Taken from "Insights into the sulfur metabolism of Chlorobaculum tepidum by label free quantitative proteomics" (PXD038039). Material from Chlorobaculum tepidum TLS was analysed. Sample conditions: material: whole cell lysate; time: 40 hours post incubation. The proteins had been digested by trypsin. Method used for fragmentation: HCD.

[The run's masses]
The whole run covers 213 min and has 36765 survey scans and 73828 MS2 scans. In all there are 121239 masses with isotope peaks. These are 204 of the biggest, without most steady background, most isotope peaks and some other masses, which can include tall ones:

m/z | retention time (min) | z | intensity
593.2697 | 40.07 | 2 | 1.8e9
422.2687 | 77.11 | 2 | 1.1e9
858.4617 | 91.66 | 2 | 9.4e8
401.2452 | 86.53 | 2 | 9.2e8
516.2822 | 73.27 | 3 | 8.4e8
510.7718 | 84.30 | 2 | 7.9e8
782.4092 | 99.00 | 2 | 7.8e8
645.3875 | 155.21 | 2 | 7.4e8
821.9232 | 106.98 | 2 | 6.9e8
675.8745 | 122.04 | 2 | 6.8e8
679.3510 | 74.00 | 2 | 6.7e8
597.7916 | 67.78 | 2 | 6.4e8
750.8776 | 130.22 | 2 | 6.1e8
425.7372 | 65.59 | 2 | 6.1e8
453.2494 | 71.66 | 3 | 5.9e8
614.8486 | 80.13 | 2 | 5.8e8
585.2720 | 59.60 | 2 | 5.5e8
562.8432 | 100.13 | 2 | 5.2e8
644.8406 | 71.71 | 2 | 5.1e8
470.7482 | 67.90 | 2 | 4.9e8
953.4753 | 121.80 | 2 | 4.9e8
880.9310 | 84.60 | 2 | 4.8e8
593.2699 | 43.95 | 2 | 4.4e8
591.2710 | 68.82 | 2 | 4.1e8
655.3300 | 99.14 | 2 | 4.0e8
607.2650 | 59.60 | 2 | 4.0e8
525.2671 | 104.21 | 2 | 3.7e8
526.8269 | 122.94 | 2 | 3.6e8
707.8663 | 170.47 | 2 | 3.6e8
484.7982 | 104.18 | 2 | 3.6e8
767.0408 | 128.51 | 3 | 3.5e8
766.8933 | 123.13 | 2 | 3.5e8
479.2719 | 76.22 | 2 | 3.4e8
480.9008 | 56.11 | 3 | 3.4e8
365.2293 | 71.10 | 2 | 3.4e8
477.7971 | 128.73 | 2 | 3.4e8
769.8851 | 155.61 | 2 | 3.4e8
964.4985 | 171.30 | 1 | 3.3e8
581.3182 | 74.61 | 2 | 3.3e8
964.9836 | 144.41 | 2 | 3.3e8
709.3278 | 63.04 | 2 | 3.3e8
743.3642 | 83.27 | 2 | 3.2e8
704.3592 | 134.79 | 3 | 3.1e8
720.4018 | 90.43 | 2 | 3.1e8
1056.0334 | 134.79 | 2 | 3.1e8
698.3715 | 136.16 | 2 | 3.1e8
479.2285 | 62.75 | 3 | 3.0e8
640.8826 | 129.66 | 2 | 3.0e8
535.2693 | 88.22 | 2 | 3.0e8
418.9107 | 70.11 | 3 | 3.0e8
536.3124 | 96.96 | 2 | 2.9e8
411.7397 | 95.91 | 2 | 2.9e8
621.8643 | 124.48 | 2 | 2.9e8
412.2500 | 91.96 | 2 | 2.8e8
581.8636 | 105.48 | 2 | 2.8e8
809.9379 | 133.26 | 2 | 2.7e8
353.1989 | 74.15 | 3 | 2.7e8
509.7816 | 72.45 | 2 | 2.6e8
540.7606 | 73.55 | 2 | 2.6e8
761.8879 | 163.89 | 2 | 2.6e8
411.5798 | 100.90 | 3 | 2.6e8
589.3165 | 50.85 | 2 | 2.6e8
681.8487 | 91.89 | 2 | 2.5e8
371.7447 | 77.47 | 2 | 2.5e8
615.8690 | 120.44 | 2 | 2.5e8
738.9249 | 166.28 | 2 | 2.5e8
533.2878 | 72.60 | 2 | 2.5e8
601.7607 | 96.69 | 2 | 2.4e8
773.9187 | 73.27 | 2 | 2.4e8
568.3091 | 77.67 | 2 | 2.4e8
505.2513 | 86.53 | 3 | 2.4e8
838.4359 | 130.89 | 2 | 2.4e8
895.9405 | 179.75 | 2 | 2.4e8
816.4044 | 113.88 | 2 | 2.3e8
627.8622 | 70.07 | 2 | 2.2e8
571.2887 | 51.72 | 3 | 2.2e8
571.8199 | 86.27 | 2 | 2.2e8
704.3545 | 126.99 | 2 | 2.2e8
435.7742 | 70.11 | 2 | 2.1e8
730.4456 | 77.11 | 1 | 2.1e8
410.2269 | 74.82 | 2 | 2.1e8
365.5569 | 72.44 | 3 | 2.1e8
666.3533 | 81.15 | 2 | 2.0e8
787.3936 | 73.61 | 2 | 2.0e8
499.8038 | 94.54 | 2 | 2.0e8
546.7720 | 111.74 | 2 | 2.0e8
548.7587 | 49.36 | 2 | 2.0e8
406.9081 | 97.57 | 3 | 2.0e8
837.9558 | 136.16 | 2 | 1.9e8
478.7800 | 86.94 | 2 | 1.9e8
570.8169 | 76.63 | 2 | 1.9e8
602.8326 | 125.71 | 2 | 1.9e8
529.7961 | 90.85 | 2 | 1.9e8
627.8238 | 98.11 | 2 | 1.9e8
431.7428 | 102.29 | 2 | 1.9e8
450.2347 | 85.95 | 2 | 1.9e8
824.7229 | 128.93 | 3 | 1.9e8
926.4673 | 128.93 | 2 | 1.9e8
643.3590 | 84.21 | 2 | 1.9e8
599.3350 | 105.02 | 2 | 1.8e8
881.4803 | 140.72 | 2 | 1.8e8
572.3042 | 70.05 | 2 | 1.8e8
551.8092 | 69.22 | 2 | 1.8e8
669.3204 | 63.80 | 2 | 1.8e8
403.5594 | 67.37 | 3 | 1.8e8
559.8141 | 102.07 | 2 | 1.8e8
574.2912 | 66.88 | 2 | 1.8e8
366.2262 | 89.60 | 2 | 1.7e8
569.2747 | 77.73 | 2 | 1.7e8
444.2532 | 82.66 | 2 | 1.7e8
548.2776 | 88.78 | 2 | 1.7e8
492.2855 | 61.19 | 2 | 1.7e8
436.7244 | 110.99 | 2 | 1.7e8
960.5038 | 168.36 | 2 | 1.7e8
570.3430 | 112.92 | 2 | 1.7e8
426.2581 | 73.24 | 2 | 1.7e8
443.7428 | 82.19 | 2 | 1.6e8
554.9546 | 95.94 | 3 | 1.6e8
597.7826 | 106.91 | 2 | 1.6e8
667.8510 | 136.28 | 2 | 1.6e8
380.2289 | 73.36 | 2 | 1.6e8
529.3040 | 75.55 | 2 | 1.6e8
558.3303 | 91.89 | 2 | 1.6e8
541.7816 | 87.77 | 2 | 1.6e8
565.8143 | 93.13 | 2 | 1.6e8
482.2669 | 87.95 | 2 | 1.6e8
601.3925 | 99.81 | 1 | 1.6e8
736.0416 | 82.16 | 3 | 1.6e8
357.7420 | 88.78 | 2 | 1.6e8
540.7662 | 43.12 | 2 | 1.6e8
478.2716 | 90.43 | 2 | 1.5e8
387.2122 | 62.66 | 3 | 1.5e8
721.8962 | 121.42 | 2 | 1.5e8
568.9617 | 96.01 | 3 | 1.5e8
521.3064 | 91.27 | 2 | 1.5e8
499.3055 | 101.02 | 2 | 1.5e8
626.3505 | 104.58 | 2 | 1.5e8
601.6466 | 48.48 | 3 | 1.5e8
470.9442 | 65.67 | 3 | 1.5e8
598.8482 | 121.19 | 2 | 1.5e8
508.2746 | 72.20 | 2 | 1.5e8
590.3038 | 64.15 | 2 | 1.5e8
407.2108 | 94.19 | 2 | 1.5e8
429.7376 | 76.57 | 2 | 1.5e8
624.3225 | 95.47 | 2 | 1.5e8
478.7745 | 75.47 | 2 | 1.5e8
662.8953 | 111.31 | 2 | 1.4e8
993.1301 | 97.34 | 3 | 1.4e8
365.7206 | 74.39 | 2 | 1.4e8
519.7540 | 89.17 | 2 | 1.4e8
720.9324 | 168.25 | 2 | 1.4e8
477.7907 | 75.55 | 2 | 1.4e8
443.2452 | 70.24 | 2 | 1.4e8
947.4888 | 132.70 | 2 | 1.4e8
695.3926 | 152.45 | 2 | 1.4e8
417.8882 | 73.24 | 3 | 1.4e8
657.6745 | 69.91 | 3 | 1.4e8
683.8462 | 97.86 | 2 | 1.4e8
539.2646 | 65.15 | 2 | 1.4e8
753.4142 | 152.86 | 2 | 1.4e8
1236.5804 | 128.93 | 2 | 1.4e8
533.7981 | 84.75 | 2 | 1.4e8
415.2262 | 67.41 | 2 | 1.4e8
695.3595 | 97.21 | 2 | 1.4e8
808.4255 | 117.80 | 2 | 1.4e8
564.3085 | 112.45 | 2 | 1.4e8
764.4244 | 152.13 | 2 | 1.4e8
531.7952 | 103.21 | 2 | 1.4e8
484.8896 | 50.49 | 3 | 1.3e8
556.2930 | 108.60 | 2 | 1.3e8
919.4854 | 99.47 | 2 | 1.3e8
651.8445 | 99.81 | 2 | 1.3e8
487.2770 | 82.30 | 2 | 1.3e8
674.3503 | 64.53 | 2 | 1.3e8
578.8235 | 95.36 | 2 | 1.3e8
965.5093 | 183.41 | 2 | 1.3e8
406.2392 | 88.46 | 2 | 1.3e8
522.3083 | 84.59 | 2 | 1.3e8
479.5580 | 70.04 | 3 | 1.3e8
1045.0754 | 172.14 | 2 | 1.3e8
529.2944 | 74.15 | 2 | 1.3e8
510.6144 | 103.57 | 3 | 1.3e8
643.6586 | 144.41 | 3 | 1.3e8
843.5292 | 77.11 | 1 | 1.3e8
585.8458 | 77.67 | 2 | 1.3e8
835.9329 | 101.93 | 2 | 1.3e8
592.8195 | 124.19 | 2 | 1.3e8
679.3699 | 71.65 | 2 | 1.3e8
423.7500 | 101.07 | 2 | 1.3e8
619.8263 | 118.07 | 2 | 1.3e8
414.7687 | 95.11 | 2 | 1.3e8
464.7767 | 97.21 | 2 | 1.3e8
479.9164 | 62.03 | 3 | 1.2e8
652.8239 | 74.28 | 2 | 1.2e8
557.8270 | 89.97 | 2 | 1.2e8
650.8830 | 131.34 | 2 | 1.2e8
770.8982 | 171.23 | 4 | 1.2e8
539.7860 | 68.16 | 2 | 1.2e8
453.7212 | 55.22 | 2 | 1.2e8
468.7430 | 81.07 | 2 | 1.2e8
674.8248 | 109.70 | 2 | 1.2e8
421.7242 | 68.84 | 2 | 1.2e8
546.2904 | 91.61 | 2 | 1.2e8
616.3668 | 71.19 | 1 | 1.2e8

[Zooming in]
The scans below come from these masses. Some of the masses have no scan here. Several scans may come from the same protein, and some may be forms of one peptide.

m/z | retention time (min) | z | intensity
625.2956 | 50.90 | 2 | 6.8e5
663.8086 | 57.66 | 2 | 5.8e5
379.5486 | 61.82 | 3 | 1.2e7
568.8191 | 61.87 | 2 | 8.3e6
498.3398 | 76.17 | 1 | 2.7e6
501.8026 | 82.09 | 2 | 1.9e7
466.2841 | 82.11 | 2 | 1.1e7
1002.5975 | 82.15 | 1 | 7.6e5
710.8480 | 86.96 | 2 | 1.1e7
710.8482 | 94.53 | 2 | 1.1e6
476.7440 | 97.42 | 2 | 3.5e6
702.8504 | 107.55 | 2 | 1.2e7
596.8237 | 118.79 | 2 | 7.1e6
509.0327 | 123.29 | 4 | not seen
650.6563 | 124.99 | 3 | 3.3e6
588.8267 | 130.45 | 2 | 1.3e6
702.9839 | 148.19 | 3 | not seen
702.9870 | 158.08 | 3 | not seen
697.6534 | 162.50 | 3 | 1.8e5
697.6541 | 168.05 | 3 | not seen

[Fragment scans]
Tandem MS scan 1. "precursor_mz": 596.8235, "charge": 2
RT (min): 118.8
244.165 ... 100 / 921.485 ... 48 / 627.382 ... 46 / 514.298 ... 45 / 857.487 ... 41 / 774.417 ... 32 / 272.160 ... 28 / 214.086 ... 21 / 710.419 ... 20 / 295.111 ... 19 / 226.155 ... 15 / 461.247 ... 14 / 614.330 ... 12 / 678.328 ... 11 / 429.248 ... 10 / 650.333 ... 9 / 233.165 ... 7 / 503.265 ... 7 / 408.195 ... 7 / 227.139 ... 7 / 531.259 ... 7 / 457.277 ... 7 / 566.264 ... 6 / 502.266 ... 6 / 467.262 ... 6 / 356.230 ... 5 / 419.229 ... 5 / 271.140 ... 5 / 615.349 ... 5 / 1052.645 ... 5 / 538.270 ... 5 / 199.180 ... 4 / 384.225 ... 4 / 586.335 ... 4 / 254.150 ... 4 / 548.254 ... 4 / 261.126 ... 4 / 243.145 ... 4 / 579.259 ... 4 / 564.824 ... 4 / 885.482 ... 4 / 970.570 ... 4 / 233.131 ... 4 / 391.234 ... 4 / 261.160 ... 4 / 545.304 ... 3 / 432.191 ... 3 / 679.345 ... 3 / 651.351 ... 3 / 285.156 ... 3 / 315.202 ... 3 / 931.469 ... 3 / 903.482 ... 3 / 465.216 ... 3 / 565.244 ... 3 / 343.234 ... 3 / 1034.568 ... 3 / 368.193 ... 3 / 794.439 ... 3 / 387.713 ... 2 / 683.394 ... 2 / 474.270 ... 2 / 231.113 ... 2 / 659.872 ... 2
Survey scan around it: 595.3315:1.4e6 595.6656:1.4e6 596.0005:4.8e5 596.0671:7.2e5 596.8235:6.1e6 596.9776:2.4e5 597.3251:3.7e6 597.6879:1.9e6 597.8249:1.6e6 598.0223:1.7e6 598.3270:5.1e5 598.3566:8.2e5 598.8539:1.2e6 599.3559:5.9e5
Assignments: y2 244.17, y3 343.23, y5 457.28, y6 514.30, y7 627.38, y8 774.42, y8 2+ 387.71, y9 921.49, y9 2+ 461.25, y10 1034.57, b3 272.16, b4 419.23, b5 566.26, b6 679.35, y2-H2O 226.16, y2-NH3 227.14, y8-CH4SO 710.42, y9-CH4SO 857.49, y9-CH4SO 2+ 429.25, y10-CH4SO 970.57, b3-H2O 254.15, b5-CH4SO 502.27, b5-H2O 548.25, b6-CH4SO 615.35, b10-CH4SO 885.48, b10-H2O 931.47, a4 391.23, a5 538.27, a6 651.35, p-CH4SO 2+ 564.82, internal-M(ox)I-CO 233.13, internal-IF-CO 233.17, internal-M(ox)I 261.13, internal-IF 261.16, internal-GGGV 271.14, internal-IGGG 285.16, internal-FM(ox) 295.11, internal-IFM(ox) 408.20, internal-GIFM(ox) 465.22
Best hit: TGIFM(ox)IGGGVPK
P(correct): 99%

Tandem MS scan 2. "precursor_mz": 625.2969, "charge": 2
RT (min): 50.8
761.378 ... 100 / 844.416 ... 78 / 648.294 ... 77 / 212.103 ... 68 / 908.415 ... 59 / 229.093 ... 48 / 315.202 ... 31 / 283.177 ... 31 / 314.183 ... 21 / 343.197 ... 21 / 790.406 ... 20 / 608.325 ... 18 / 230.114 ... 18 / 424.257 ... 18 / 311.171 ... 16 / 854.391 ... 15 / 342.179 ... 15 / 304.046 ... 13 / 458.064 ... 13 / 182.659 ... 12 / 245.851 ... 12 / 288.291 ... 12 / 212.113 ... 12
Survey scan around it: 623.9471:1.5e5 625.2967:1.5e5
Assignments: y5 648.29, y6 761.38, y7 908.42, b3 229.09, b4 342.18, y7-CH4SO 844.42, a4 314.18
Best hit: GGNIM(ox)ISQEER
P(correct): 90%

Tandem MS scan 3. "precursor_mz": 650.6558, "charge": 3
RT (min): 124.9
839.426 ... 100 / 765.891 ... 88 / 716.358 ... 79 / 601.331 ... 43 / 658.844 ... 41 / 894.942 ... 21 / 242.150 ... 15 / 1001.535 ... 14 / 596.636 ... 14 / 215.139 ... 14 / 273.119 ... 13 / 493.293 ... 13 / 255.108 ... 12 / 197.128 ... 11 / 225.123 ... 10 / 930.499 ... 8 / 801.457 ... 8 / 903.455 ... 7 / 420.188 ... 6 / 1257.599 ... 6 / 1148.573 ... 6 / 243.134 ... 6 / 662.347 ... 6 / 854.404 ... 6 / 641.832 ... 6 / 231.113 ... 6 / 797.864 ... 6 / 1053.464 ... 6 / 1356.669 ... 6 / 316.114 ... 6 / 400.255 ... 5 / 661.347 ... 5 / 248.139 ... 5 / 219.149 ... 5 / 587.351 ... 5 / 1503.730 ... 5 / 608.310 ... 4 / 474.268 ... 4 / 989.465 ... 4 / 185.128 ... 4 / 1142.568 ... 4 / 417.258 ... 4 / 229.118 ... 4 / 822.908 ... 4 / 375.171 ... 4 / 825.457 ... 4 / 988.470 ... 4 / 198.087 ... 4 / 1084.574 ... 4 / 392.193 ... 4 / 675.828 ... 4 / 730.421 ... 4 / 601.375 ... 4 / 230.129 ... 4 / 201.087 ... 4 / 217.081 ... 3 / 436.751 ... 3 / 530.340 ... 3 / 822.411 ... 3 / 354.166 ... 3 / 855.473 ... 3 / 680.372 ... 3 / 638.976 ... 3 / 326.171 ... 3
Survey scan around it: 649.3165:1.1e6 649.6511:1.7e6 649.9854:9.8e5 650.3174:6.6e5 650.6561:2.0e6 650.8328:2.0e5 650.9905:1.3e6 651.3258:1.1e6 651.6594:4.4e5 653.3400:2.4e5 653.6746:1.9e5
Assignments: y4 474.27, y5 587.35, y7 2+ 436.75, y8 2+ 493.29, y10 2+ 601.33, y11 2+ 658.84, y12 2+ 716.36, y13 2+ 765.89, y14 2+ 839.43, y15 2+ 903.46, b3 273.12, b4 420.19, y7-NH3 855.47, y15-NH3 2+ 894.94, b3-H2O 255.11, a4 392.19, internal-LA 185.13, internal-EL-CO 215.14, internal-SE 217.08, internal-EL-H2O 225.12, internal-ID 229.12, internal-EL 243.13
Best hit: GSQFVDDSELRELAIDR
P(correct): 99%
Another precursor seems to contribute: LQIDEAMM(ox)AEAEALKNR, charge 3, m/z 650.32; its peaks: b2 242.15, y3 417.26, y4 530.34, y5 601.38, y6 730.42, y7 801.46, y8 930.50, y9 1001.54, y10 1148.57

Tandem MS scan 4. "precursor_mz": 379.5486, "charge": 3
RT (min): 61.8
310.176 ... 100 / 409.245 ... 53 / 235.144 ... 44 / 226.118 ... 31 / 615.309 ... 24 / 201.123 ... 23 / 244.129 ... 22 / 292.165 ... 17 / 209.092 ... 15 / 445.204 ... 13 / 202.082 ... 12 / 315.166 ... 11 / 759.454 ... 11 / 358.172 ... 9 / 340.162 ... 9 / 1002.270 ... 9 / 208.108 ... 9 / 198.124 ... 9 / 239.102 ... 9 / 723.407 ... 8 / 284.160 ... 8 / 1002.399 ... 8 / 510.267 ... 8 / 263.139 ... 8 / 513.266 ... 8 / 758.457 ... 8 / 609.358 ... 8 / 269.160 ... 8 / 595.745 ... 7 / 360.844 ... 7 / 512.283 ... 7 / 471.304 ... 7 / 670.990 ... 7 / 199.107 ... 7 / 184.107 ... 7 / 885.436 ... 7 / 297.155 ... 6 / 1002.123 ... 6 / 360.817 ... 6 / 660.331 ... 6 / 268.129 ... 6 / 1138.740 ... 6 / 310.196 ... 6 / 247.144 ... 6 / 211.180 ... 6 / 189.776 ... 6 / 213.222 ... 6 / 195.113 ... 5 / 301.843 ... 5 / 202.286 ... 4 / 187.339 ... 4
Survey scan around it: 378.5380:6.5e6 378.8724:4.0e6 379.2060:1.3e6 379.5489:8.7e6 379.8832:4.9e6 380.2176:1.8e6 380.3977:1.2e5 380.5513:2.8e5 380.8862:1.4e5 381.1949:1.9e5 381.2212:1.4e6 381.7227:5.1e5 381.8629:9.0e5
Assignments: y2 310.18, y3 409.25, y5 609.36, y6 723.41, b6 615.31, y2-H2O 292.17, b3-H2O 268.13, b4-NH3 2+ 199.11, b5-H2O 510.27, internal-NSI-H2O 297.16, internal-NSI 315.17, internal-DKN 358.17, internal-DKNS 445.20
Best hit: GLDKNSIVYK
P(correct): 99%

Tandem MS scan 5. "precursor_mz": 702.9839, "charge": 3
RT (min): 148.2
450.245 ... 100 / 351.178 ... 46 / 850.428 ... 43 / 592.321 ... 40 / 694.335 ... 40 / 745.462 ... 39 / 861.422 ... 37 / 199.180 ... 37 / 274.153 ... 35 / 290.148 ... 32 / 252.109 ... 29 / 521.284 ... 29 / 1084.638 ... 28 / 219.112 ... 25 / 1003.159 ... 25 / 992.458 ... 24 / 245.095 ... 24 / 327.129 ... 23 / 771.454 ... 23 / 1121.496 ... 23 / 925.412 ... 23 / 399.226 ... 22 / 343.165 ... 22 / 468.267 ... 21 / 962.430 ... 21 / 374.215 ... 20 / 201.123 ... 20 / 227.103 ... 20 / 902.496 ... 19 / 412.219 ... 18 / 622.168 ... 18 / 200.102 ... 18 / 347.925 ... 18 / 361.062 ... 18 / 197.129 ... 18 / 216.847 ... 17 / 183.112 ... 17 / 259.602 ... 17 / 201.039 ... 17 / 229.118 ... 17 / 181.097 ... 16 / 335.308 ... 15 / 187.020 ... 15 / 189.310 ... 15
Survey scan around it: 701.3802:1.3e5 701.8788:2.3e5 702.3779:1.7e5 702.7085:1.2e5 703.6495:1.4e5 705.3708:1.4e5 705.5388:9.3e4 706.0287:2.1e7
Assignments: y3 374.22, y4 521.28, y5 592.32, y8 925.41, b2 252.11, b3 351.18, b4 450.25, b5 2+ 274.15, b6 694.34, y8-CH4SO 861.42, y9-CH4SO 992.46
Best hit: HNVVPM(ox)VEEMADM(ox)AFQAR
P(correct): 90%
Close rivals: HNVVPM(ox)VEEM(ox)ADMAFQAR (5%)
The site of the modification is ambiguous.

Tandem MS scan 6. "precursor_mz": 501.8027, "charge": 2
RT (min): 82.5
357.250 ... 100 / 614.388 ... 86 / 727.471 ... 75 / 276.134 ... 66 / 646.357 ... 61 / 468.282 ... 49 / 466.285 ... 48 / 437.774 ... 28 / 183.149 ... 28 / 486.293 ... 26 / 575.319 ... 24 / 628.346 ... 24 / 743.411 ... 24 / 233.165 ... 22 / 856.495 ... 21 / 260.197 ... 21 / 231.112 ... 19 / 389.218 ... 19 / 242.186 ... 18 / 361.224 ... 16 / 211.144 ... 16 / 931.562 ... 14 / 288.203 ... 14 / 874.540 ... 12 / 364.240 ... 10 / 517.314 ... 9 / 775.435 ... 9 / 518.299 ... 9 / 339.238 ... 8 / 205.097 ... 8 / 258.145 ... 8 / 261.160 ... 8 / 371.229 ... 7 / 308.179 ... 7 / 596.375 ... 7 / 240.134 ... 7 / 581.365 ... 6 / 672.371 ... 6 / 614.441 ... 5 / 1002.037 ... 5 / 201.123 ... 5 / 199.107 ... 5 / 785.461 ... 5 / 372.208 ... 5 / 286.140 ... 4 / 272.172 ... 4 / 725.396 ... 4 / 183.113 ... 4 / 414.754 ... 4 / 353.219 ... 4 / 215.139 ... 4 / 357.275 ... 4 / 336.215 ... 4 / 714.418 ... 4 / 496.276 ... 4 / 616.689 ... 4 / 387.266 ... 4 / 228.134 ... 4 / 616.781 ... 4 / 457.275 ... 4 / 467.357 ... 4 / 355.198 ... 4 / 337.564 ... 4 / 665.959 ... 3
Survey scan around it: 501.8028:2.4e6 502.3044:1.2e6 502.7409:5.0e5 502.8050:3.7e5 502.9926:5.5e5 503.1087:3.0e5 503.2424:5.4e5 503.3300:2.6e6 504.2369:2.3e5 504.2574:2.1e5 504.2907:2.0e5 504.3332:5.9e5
Assignments: y2 260.20, y3 357.25, y4 486.29, y5 614.39, y6 727.47, y6 2+ 364.24, y7 874.54, y7 2+ 437.77, y8 931.56, y8 2+ 466.29, b3 276.13, b4 389.22, b5 517.31, b6 646.36, b7 743.41, b7 2+ 372.21, b8 856.50, y2-H2O 242.19, y3-H2O 339.24, y4-H2O 468.28, y5-H2O 596.38, y8-H2O 2+ 457.28, b6-H2O 628.35, b7-H2O 725.40, a4 361.22, internal-PI-CO 183.15, internal-GF 205.10, internal-PI 211.14, internal-FL-CO 233.17, internal-KE-H2O 240.13, internal-KE 258.15, internal-FL 261.16, internal-LKE-H2O 353.22, internal-KEP 355.20, internal-LKE 371.23, internal-FLKE 518.30
Best hit: AGFLKEPIK
P(correct): 99%

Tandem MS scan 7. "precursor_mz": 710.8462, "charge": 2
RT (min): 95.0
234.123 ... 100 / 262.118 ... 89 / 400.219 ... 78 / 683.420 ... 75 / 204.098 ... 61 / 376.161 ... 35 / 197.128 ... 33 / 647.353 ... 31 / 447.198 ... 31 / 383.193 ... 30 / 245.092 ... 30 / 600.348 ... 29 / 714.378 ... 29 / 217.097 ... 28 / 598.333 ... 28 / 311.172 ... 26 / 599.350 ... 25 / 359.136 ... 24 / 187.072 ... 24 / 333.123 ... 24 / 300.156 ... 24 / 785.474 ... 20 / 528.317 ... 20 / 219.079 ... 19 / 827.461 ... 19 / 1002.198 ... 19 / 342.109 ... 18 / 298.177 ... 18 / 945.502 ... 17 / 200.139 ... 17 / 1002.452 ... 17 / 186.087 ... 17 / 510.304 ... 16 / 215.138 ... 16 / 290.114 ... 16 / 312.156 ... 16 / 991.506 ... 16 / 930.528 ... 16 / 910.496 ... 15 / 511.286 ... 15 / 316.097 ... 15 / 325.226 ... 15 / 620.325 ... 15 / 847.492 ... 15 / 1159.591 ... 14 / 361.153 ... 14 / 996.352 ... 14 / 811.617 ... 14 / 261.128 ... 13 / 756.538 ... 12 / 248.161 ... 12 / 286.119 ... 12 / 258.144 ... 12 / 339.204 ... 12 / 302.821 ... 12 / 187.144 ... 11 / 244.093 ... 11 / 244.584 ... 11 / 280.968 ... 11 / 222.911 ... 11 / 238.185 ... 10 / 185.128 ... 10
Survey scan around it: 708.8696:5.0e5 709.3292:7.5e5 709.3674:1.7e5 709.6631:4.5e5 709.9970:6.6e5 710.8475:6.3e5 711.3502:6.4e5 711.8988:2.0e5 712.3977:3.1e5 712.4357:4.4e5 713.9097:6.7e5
Assignments: y2 204.10, y4 400.22, y5 528.32, y6 599.35, y7 714.38, y8 827.46, b2 262.12, b3 376.16, b4 447.20, y2-H2O 186.09, y2-NH3 187.07, y4-NH3 383.19, y5-NH3 511.29, y9-CH4SO 910.50, b2-NH3 245.09, b3-NH3 359.14, a2 234.12, internal-PV 197.13, internal-AK 200.14, internal-AM(ox) 219.08, internal-M(ox)L 261.13, internal-LDA 300.16, internal-PVN 311.17, internal-KPV 325.23, internal-NAM(ox) 333.12
Best hit: NFNAM(ox)LDAKPVNA
P(correct): 99%

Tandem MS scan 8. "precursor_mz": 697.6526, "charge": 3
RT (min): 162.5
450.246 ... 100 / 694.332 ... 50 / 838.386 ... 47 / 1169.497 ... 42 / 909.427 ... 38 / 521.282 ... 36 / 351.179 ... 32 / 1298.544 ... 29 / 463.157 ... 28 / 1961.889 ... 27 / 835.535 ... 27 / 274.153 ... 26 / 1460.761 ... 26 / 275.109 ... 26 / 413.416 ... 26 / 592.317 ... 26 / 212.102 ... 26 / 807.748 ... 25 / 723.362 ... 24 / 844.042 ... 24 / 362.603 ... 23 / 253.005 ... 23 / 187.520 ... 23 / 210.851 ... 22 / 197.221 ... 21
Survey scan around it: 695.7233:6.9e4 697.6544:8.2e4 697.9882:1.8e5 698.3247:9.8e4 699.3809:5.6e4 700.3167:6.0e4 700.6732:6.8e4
Relative to scan 5, this peptide measures about 15.99 Da lighter. Shared peaks include that scan's b3, b4, b5 2+, b6, y4 and y5. Shifted by that mass: that scan's y8 to 909.43.
Assignments: y4 521.28, y5 592.32, y6 723.36, y7 838.39, y8 909.43, y10 1169.50, y11 1298.54, b3 351.18, b4 450.25, b5 2+ 274.15, b6 694.33
Best hit: HNVVPM(ox)VEEMADMAFQAR
P(correct): 99%

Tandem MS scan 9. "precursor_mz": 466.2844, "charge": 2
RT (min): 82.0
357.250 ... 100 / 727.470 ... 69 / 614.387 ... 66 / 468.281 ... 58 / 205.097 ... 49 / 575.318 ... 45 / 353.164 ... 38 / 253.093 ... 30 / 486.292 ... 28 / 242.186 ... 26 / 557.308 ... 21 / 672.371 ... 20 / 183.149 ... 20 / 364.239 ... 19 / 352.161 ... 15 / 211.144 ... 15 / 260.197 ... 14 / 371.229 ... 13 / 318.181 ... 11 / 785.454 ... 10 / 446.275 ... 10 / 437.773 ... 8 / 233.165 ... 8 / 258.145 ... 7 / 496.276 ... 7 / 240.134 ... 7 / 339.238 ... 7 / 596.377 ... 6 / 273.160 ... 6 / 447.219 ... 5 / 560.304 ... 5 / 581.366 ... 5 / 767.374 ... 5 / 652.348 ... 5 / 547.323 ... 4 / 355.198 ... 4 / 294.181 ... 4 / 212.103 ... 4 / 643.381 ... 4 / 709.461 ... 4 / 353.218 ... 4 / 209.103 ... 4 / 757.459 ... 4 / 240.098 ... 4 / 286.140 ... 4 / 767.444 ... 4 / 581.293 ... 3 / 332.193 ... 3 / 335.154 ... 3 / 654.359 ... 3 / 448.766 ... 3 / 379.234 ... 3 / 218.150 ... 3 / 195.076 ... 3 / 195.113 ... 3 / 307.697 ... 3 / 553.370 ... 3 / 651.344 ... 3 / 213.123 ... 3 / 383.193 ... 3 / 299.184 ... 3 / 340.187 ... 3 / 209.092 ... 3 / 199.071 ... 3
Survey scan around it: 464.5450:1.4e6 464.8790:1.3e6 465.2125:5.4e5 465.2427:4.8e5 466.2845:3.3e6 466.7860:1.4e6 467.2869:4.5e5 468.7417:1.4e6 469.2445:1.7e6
Against scan 6, this peptide measures about 71.04 Da lighter. The two peak together, so the shorter may have broken off the longer in the ion source. Recurring here: that scan's y2, y3, y4, y5, y6, y6 2+ and y7 2+. Shifted by that mass: that scan's b3 to 205.10 (b2 here), b4 to 318.18 (b3 here), b5 to 446.28 (b4 here), b6 to 575.32 (b5 here), b7 to 672.37 (b6 here).
Assignments: y2 260.20, y3 357.25, y4 486.29, y5 614.39, y5 2+ 307.70, y6 727.47, y6 2+ 364.24, y7 2+ 437.77, b2 205.10, b3 318.18, b4 446.28, b5 575.32, b6 672.37, b7 785.45, y2-H2O 242.19, y3-H2O 339.24, y4-H2O 468.28, y5-H2O 596.38, y5-NH3 2+ 299.18, y6-H2O 709.46, b5-H2O 557.31, b6-H2O 654.36, b7-H2O 767.44, a5 547.32, a7 757.46, internal-PI-CO 183.15, internal-PI 211.14, internal-KE-H2O 240.13, internal-KE 258.15, internal-EPI 340.19, internal-LKE-H2O 353.22, internal-KEP 355.20, internal-LKE 371.23
Best hit: GFLKEPIK
P(correct): 99%

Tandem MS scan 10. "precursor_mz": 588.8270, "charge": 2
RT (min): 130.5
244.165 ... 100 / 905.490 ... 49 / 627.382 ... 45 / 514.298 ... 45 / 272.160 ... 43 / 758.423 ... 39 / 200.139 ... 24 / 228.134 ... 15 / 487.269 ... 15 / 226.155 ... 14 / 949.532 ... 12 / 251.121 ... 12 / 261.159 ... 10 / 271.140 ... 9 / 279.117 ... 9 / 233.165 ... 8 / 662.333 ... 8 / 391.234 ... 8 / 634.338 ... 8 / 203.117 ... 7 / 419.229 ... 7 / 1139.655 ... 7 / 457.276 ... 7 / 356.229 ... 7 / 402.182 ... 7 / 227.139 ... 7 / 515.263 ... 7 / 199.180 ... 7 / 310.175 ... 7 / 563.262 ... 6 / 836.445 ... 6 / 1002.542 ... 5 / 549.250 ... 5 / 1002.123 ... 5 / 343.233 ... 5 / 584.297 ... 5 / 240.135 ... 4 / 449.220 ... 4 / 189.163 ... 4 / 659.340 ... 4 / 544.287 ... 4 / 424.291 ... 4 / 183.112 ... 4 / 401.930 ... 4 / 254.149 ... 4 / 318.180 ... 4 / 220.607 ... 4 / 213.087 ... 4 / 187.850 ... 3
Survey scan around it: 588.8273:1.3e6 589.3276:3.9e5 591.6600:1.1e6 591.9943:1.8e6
Against scan 1, this peptide measures about 15.99 Da lighter. Shared peaks include that scan's b3, b4, y2, y3, y5, y6 and y7. Shifted by that mass: that scan's y8 to 758.42, y9 to 905.49.
Assignments: y2 244.17, y3 343.23, y5 457.28, y6 514.30, y7 627.38, y8 758.42, y9 905.49, b3 272.16, b4 419.23, y2-H2O 226.16, y2-NH3 227.14, b3-H2O 254.15, a4 391.23, internal-IGG 228.13, internal-IF-CO 233.17, internal-FM-CO 251.12, internal-IF 261.16, internal-GGGV 271.14, internal-FM 279.12, internal-GIF 318.18, internal-GIFM 449.22
Best hit: TGIFMIGGGVPK
P(correct): 99%

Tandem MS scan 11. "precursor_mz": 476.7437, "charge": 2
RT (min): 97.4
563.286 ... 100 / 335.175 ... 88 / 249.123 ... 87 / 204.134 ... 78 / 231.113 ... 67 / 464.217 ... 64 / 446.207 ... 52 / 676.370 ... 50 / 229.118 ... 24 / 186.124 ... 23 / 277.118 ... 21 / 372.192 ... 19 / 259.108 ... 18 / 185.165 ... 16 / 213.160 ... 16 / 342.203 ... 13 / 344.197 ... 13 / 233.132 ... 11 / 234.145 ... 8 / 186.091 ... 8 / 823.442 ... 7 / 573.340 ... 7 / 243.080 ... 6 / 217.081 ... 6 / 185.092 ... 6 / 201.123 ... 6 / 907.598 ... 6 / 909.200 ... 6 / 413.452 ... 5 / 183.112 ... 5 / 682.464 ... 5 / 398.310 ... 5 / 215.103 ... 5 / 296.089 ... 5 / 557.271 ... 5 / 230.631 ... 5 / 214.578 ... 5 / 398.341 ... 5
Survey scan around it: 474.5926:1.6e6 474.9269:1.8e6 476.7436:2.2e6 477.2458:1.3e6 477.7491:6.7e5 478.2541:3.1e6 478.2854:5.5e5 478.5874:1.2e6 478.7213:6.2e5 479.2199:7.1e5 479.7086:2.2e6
Assignments: y2 204.13, y3 335.18, y4 464.22, y5 563.29, y6 676.37, y7 823.44, b2 277.12, y2-H2O 186.12, y4-H2O 446.21, b2-H2O 259.11, b3-H2O 372.19, a2 249.12, internal-IV-CO 185.17, internal-VE-CO 201.12, internal-IV 213.16, internal-VE 229.12, internal-IVE 342.20
Best hit: EFIVEMGK
P(correct): 99%

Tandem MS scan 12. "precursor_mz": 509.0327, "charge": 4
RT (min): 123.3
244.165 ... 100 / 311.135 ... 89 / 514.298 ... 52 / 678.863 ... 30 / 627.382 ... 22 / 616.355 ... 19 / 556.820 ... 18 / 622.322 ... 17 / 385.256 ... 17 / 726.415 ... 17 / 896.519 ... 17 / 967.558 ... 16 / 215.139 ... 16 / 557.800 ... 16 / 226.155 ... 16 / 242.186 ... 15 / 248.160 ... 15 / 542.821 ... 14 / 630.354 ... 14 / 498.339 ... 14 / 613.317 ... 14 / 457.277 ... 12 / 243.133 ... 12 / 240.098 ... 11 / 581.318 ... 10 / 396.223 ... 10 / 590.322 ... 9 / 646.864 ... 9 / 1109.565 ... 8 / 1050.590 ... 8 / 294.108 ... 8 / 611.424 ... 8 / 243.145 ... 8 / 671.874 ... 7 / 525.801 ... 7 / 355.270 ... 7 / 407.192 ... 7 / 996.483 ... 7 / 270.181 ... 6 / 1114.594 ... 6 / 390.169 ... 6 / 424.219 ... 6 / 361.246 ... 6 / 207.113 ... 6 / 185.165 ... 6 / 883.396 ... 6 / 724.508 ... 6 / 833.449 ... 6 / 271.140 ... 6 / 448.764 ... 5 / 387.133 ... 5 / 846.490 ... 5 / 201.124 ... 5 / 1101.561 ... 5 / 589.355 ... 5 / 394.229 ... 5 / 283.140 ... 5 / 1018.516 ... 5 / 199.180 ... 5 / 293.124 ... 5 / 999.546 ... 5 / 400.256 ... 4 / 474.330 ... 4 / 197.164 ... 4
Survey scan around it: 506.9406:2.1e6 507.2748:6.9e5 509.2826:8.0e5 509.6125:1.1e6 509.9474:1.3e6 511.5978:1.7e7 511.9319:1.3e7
Compared with scan 1, the neutral mass is about 840.47 Da heavier. Recurring here: scan 1's y2, y5, y6 and y7.
Assignments: y2 244.17, y4 400.26, y5 457.28, y6 514.30, y7 627.38, b2 242.19, b3 355.27, b9 999.55, b10 2+ 556.82, b11 2+ 630.35, y2-H2O 226.16, internal-GGGV 271.14
Best hit: IKIENDKTGIFM(ox)IGGGVPK
P(correct): 99%
Another precursor seems to contribute: AVLEM(ox)AGIHDILTK, charge 3, m/z 509.61; its peaks: y2 248.16, y3 361.25, y4 474.33, y5 589.36, y6 726.42, y8 896.52, y9 967.56, y10 1114.59

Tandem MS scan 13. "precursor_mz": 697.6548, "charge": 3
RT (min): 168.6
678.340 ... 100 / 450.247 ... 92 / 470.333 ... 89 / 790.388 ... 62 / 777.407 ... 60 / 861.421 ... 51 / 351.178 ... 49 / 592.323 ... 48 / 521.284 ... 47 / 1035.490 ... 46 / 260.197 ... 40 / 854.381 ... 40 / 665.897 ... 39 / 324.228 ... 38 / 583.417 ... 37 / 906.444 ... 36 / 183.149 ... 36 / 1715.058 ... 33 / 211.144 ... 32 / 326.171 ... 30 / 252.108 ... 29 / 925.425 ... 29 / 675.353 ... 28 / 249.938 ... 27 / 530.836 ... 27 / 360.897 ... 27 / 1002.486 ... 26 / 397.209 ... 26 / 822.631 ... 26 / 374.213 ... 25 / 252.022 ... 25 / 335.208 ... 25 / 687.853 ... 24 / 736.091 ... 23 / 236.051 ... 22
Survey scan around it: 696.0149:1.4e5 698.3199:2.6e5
Same precursor as scan 8, but 6 min later. A modification may sit on another residue here, which would move the fragments between the two sites. The peaks in common include scan 8's b3, b4, y4 and y5.
Assignments: y3 374.21, y4 521.28, y5 592.32, y7 854.38, y8 925.43, b2 252.11, b3 351.18, b4 450.25, b6 678.34, b7 777.41, b8 906.44, b9 1035.49, y6-CH4SO 675.35, y7-CH4SO 790.39, y8-CH4SO 861.42
Best hit: HNVVPMVEEMADM(ox)AFQAR
P(correct): 99%

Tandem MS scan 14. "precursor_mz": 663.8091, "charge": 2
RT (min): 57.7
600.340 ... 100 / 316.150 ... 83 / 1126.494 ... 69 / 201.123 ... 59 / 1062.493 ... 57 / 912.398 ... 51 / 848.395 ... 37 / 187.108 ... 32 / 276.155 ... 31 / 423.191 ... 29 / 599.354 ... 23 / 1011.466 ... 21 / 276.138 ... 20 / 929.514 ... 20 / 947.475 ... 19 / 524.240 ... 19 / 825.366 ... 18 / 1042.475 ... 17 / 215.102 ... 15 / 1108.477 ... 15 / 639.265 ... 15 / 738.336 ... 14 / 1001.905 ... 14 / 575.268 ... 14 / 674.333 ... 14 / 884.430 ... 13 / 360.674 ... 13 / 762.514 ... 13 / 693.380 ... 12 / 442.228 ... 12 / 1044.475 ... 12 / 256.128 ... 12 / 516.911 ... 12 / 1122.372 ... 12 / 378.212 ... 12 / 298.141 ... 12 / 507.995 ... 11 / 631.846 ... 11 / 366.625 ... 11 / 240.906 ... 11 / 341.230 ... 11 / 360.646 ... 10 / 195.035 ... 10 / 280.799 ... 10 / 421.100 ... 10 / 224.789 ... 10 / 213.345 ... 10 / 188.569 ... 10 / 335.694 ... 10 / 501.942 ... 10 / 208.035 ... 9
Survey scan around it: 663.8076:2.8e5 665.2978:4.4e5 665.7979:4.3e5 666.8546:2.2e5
Assignments: y2 276.16, y3 423.19, y4 524.24, y5 639.27, y6 738.34, y7 825.37, y8 912.40, y9 1011.47, y10 1126.49, b2 201.12, b3 316.15, y5-CH4SO 575.27, y6-CH4SO 674.33, y8-CH4SO 848.40, y10-CH4SO 1062.49, y10-H2O 1108.48, b3-H2O 298.14
Best hit: TVDVSSVDTM(ox)KE
P(correct): 99%

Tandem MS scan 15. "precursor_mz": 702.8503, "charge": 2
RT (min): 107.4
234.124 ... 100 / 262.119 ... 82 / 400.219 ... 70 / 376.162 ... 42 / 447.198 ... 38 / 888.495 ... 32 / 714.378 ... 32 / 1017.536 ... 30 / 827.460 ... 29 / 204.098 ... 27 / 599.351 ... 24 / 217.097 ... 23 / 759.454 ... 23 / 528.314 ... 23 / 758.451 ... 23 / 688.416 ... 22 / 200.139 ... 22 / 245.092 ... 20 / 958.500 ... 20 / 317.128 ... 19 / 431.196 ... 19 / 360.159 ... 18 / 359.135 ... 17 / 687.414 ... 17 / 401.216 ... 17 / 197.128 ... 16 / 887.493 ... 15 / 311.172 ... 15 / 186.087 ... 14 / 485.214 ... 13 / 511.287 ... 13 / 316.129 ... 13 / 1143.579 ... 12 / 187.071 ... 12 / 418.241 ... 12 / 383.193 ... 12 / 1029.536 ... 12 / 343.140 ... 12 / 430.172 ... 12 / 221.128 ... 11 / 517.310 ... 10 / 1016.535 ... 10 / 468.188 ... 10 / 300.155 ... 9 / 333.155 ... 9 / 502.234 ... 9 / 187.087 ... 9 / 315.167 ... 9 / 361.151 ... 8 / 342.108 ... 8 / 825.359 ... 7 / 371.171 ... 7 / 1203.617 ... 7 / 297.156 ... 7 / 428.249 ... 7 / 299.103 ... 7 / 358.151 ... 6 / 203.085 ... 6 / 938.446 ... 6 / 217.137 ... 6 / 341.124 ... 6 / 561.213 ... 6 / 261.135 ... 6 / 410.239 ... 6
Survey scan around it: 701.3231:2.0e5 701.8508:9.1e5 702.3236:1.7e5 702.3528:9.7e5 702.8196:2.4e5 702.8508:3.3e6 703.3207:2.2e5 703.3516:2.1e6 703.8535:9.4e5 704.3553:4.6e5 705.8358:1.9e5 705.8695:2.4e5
Compared with scan 7, the neutral mass is about 15.99 Da lighter. Recurring here: that scan's b3, b4, y2, y4, y5, y6, y7 and y8.
Assignments: y2 204.10, y4 400.22, y5 528.31, y6 599.35, y7 714.38, y8 827.46, y9 958.50, y10 1029.54, y11 1143.58, b2 262.12, b3 376.16, b4 447.20, y2-H2O 186.09, y2-NH3 187.07, y4-NH3 383.19, y5-NH3 511.29, b2-NH3 245.09, b3-H2O 358.15, b3-NH3 359.14, b4-NH3 430.17, b5-NH3 561.21, a2 234.12, internal-PV 197.13, internal-AK 200.14, internal-AM 203.09, internal-LDA 300.16, internal-PVN 311.17, internal-DAK 315.17, internal-NAM 317.13, internal-FNA 333.16, internal-MLD 360.16, internal-LDAK 428.25, internal-AMLD 431.20
Best hit: NFNAMLDAKPVNA
P(correct): 99%
Another precursor seems to contribute: EAWEEAGIVGSVR, charge 2, m/z 701.85; its peaks: y4 418.24, y5 517.31, y7 687.41, y8 758.45, y9 887.49, y10 1016.54

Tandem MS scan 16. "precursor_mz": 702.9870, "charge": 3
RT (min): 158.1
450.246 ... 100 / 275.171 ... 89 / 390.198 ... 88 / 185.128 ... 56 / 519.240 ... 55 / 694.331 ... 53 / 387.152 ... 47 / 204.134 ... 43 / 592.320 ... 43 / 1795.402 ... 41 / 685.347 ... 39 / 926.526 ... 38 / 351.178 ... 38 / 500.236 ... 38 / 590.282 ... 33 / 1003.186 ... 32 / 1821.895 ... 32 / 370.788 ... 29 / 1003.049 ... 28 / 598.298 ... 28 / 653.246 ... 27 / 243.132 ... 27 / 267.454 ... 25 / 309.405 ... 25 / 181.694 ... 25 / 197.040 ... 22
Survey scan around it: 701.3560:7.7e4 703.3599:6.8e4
Assignments: y5 592.32, b3 351.18, b4 450.25, b6 694.33
Best hit: HNVVPM(ox)VEEMADM(ox)AFQAR
P(correct): 35%
Close rivals: HNVVPM(ox)VEEM(ox)ADMAFQAR (25%); another sequence or form (40%)
The site of the modification is ambiguous.

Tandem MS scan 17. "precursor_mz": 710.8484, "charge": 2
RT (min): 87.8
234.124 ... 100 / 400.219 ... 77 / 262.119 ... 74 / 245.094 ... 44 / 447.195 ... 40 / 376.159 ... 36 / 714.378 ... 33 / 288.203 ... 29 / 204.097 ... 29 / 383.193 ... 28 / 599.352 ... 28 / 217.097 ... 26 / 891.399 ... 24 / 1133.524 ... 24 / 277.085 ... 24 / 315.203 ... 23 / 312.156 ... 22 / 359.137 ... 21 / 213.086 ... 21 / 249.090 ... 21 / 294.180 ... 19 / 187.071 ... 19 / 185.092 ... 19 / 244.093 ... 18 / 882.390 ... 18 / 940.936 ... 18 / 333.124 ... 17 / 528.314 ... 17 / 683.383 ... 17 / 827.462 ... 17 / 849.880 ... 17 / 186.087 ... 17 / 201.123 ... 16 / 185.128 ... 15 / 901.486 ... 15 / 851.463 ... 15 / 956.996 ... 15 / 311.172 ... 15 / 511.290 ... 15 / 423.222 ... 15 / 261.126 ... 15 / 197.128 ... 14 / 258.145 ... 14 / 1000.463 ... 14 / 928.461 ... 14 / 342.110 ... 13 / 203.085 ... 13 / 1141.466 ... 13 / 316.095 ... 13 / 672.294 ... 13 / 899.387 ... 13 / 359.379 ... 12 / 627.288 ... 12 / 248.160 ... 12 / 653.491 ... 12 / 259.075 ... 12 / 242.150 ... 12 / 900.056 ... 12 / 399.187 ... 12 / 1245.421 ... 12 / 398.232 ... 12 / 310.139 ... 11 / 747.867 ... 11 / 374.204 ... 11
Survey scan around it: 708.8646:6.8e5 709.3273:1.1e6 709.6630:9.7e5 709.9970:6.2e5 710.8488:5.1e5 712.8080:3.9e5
Same precursor as scan 7, but 7 min earlier. Shared peaks include scan 7's b3, b4, y2, y4, y5, y6, y7 and y8.
Assignments: y2 204.10, y4 400.22, y5 528.31, y6 599.35, y7 714.38, y8 827.46, b2 262.12, b3 376.16, b4 447.20, y2-H2O 186.09, y2-NH3 187.07, y4-NH3 383.19, y5-NH3 511.29, b2-NH3 245.09, b3-NH3 359.14, a2 234.12, internal-PV 197.13, internal-M(ox)L 261.13, internal-PVN 311.17, internal-NAM(ox) 333.12
Best hit: NFNAM(ox)LDAKPVNA
P(correct): 99%

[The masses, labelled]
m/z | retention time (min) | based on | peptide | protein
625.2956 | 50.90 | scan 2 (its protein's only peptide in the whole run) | GGNIM(ox)ISQEER | CT1277 (rests on one peptide)
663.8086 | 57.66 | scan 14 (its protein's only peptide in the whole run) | TVDVSSVDTM(ox)KE | nuoK (rests on one peptide)
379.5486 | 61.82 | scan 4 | GLDKNSIVYK | CT0011
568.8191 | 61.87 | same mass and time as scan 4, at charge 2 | GLDKNSIVYK | CT0011
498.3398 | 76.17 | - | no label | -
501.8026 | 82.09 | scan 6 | AGFLKEPIK | CT0011
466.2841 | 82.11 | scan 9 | GFLKEPIK | CT0011
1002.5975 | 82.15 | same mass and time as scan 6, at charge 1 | AGFLKEPIK | CT0011
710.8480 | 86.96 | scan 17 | NFNAM(ox)LDAKPVNA | CT0011
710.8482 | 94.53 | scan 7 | NFNAM(ox)LDAKPVNA | CT0011
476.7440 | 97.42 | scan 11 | EFIVEMGK | CT0011
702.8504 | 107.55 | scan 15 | NFNAMLDAKPVNA | CT0011
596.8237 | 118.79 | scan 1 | TGIFM(ox)IGGGVPK | CT0011
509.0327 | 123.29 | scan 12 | IKIENDKTGIFM(ox)IGGGVPK | CT0011
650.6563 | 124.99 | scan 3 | GSQFVDDSELRELAIDR | CT0011
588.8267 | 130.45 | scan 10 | TGIFMIGGGVPK | CT0011
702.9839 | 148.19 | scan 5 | HNVVPM(ox)VEEMADM(ox)AFQAR (site uncertain) | CT0011
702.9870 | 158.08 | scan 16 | HNVVPM(ox)VEEMADM(ox)AFQAR (only a guess) | CT0011, if the peptide is right
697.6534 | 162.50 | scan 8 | HNVVPM(ox)VEEMADMAFQAR | CT0011
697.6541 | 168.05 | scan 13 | HNVVPMVEEMADM(ox)AFQAR | CT0011

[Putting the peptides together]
- Scans 1, 3, 4, 5, 6, 7, 8, 9, 10, 11, 12, 13, 15 and 17: 9 peptides of Deoxyhypusine synthase-like protein (CT0011, Q8KGF7). These scans cover residues 9-17, 24-41, 113-129, 163-170, 176-185, 233-251 and 338-350 of its 350 residues. Scan 16 may belong here too.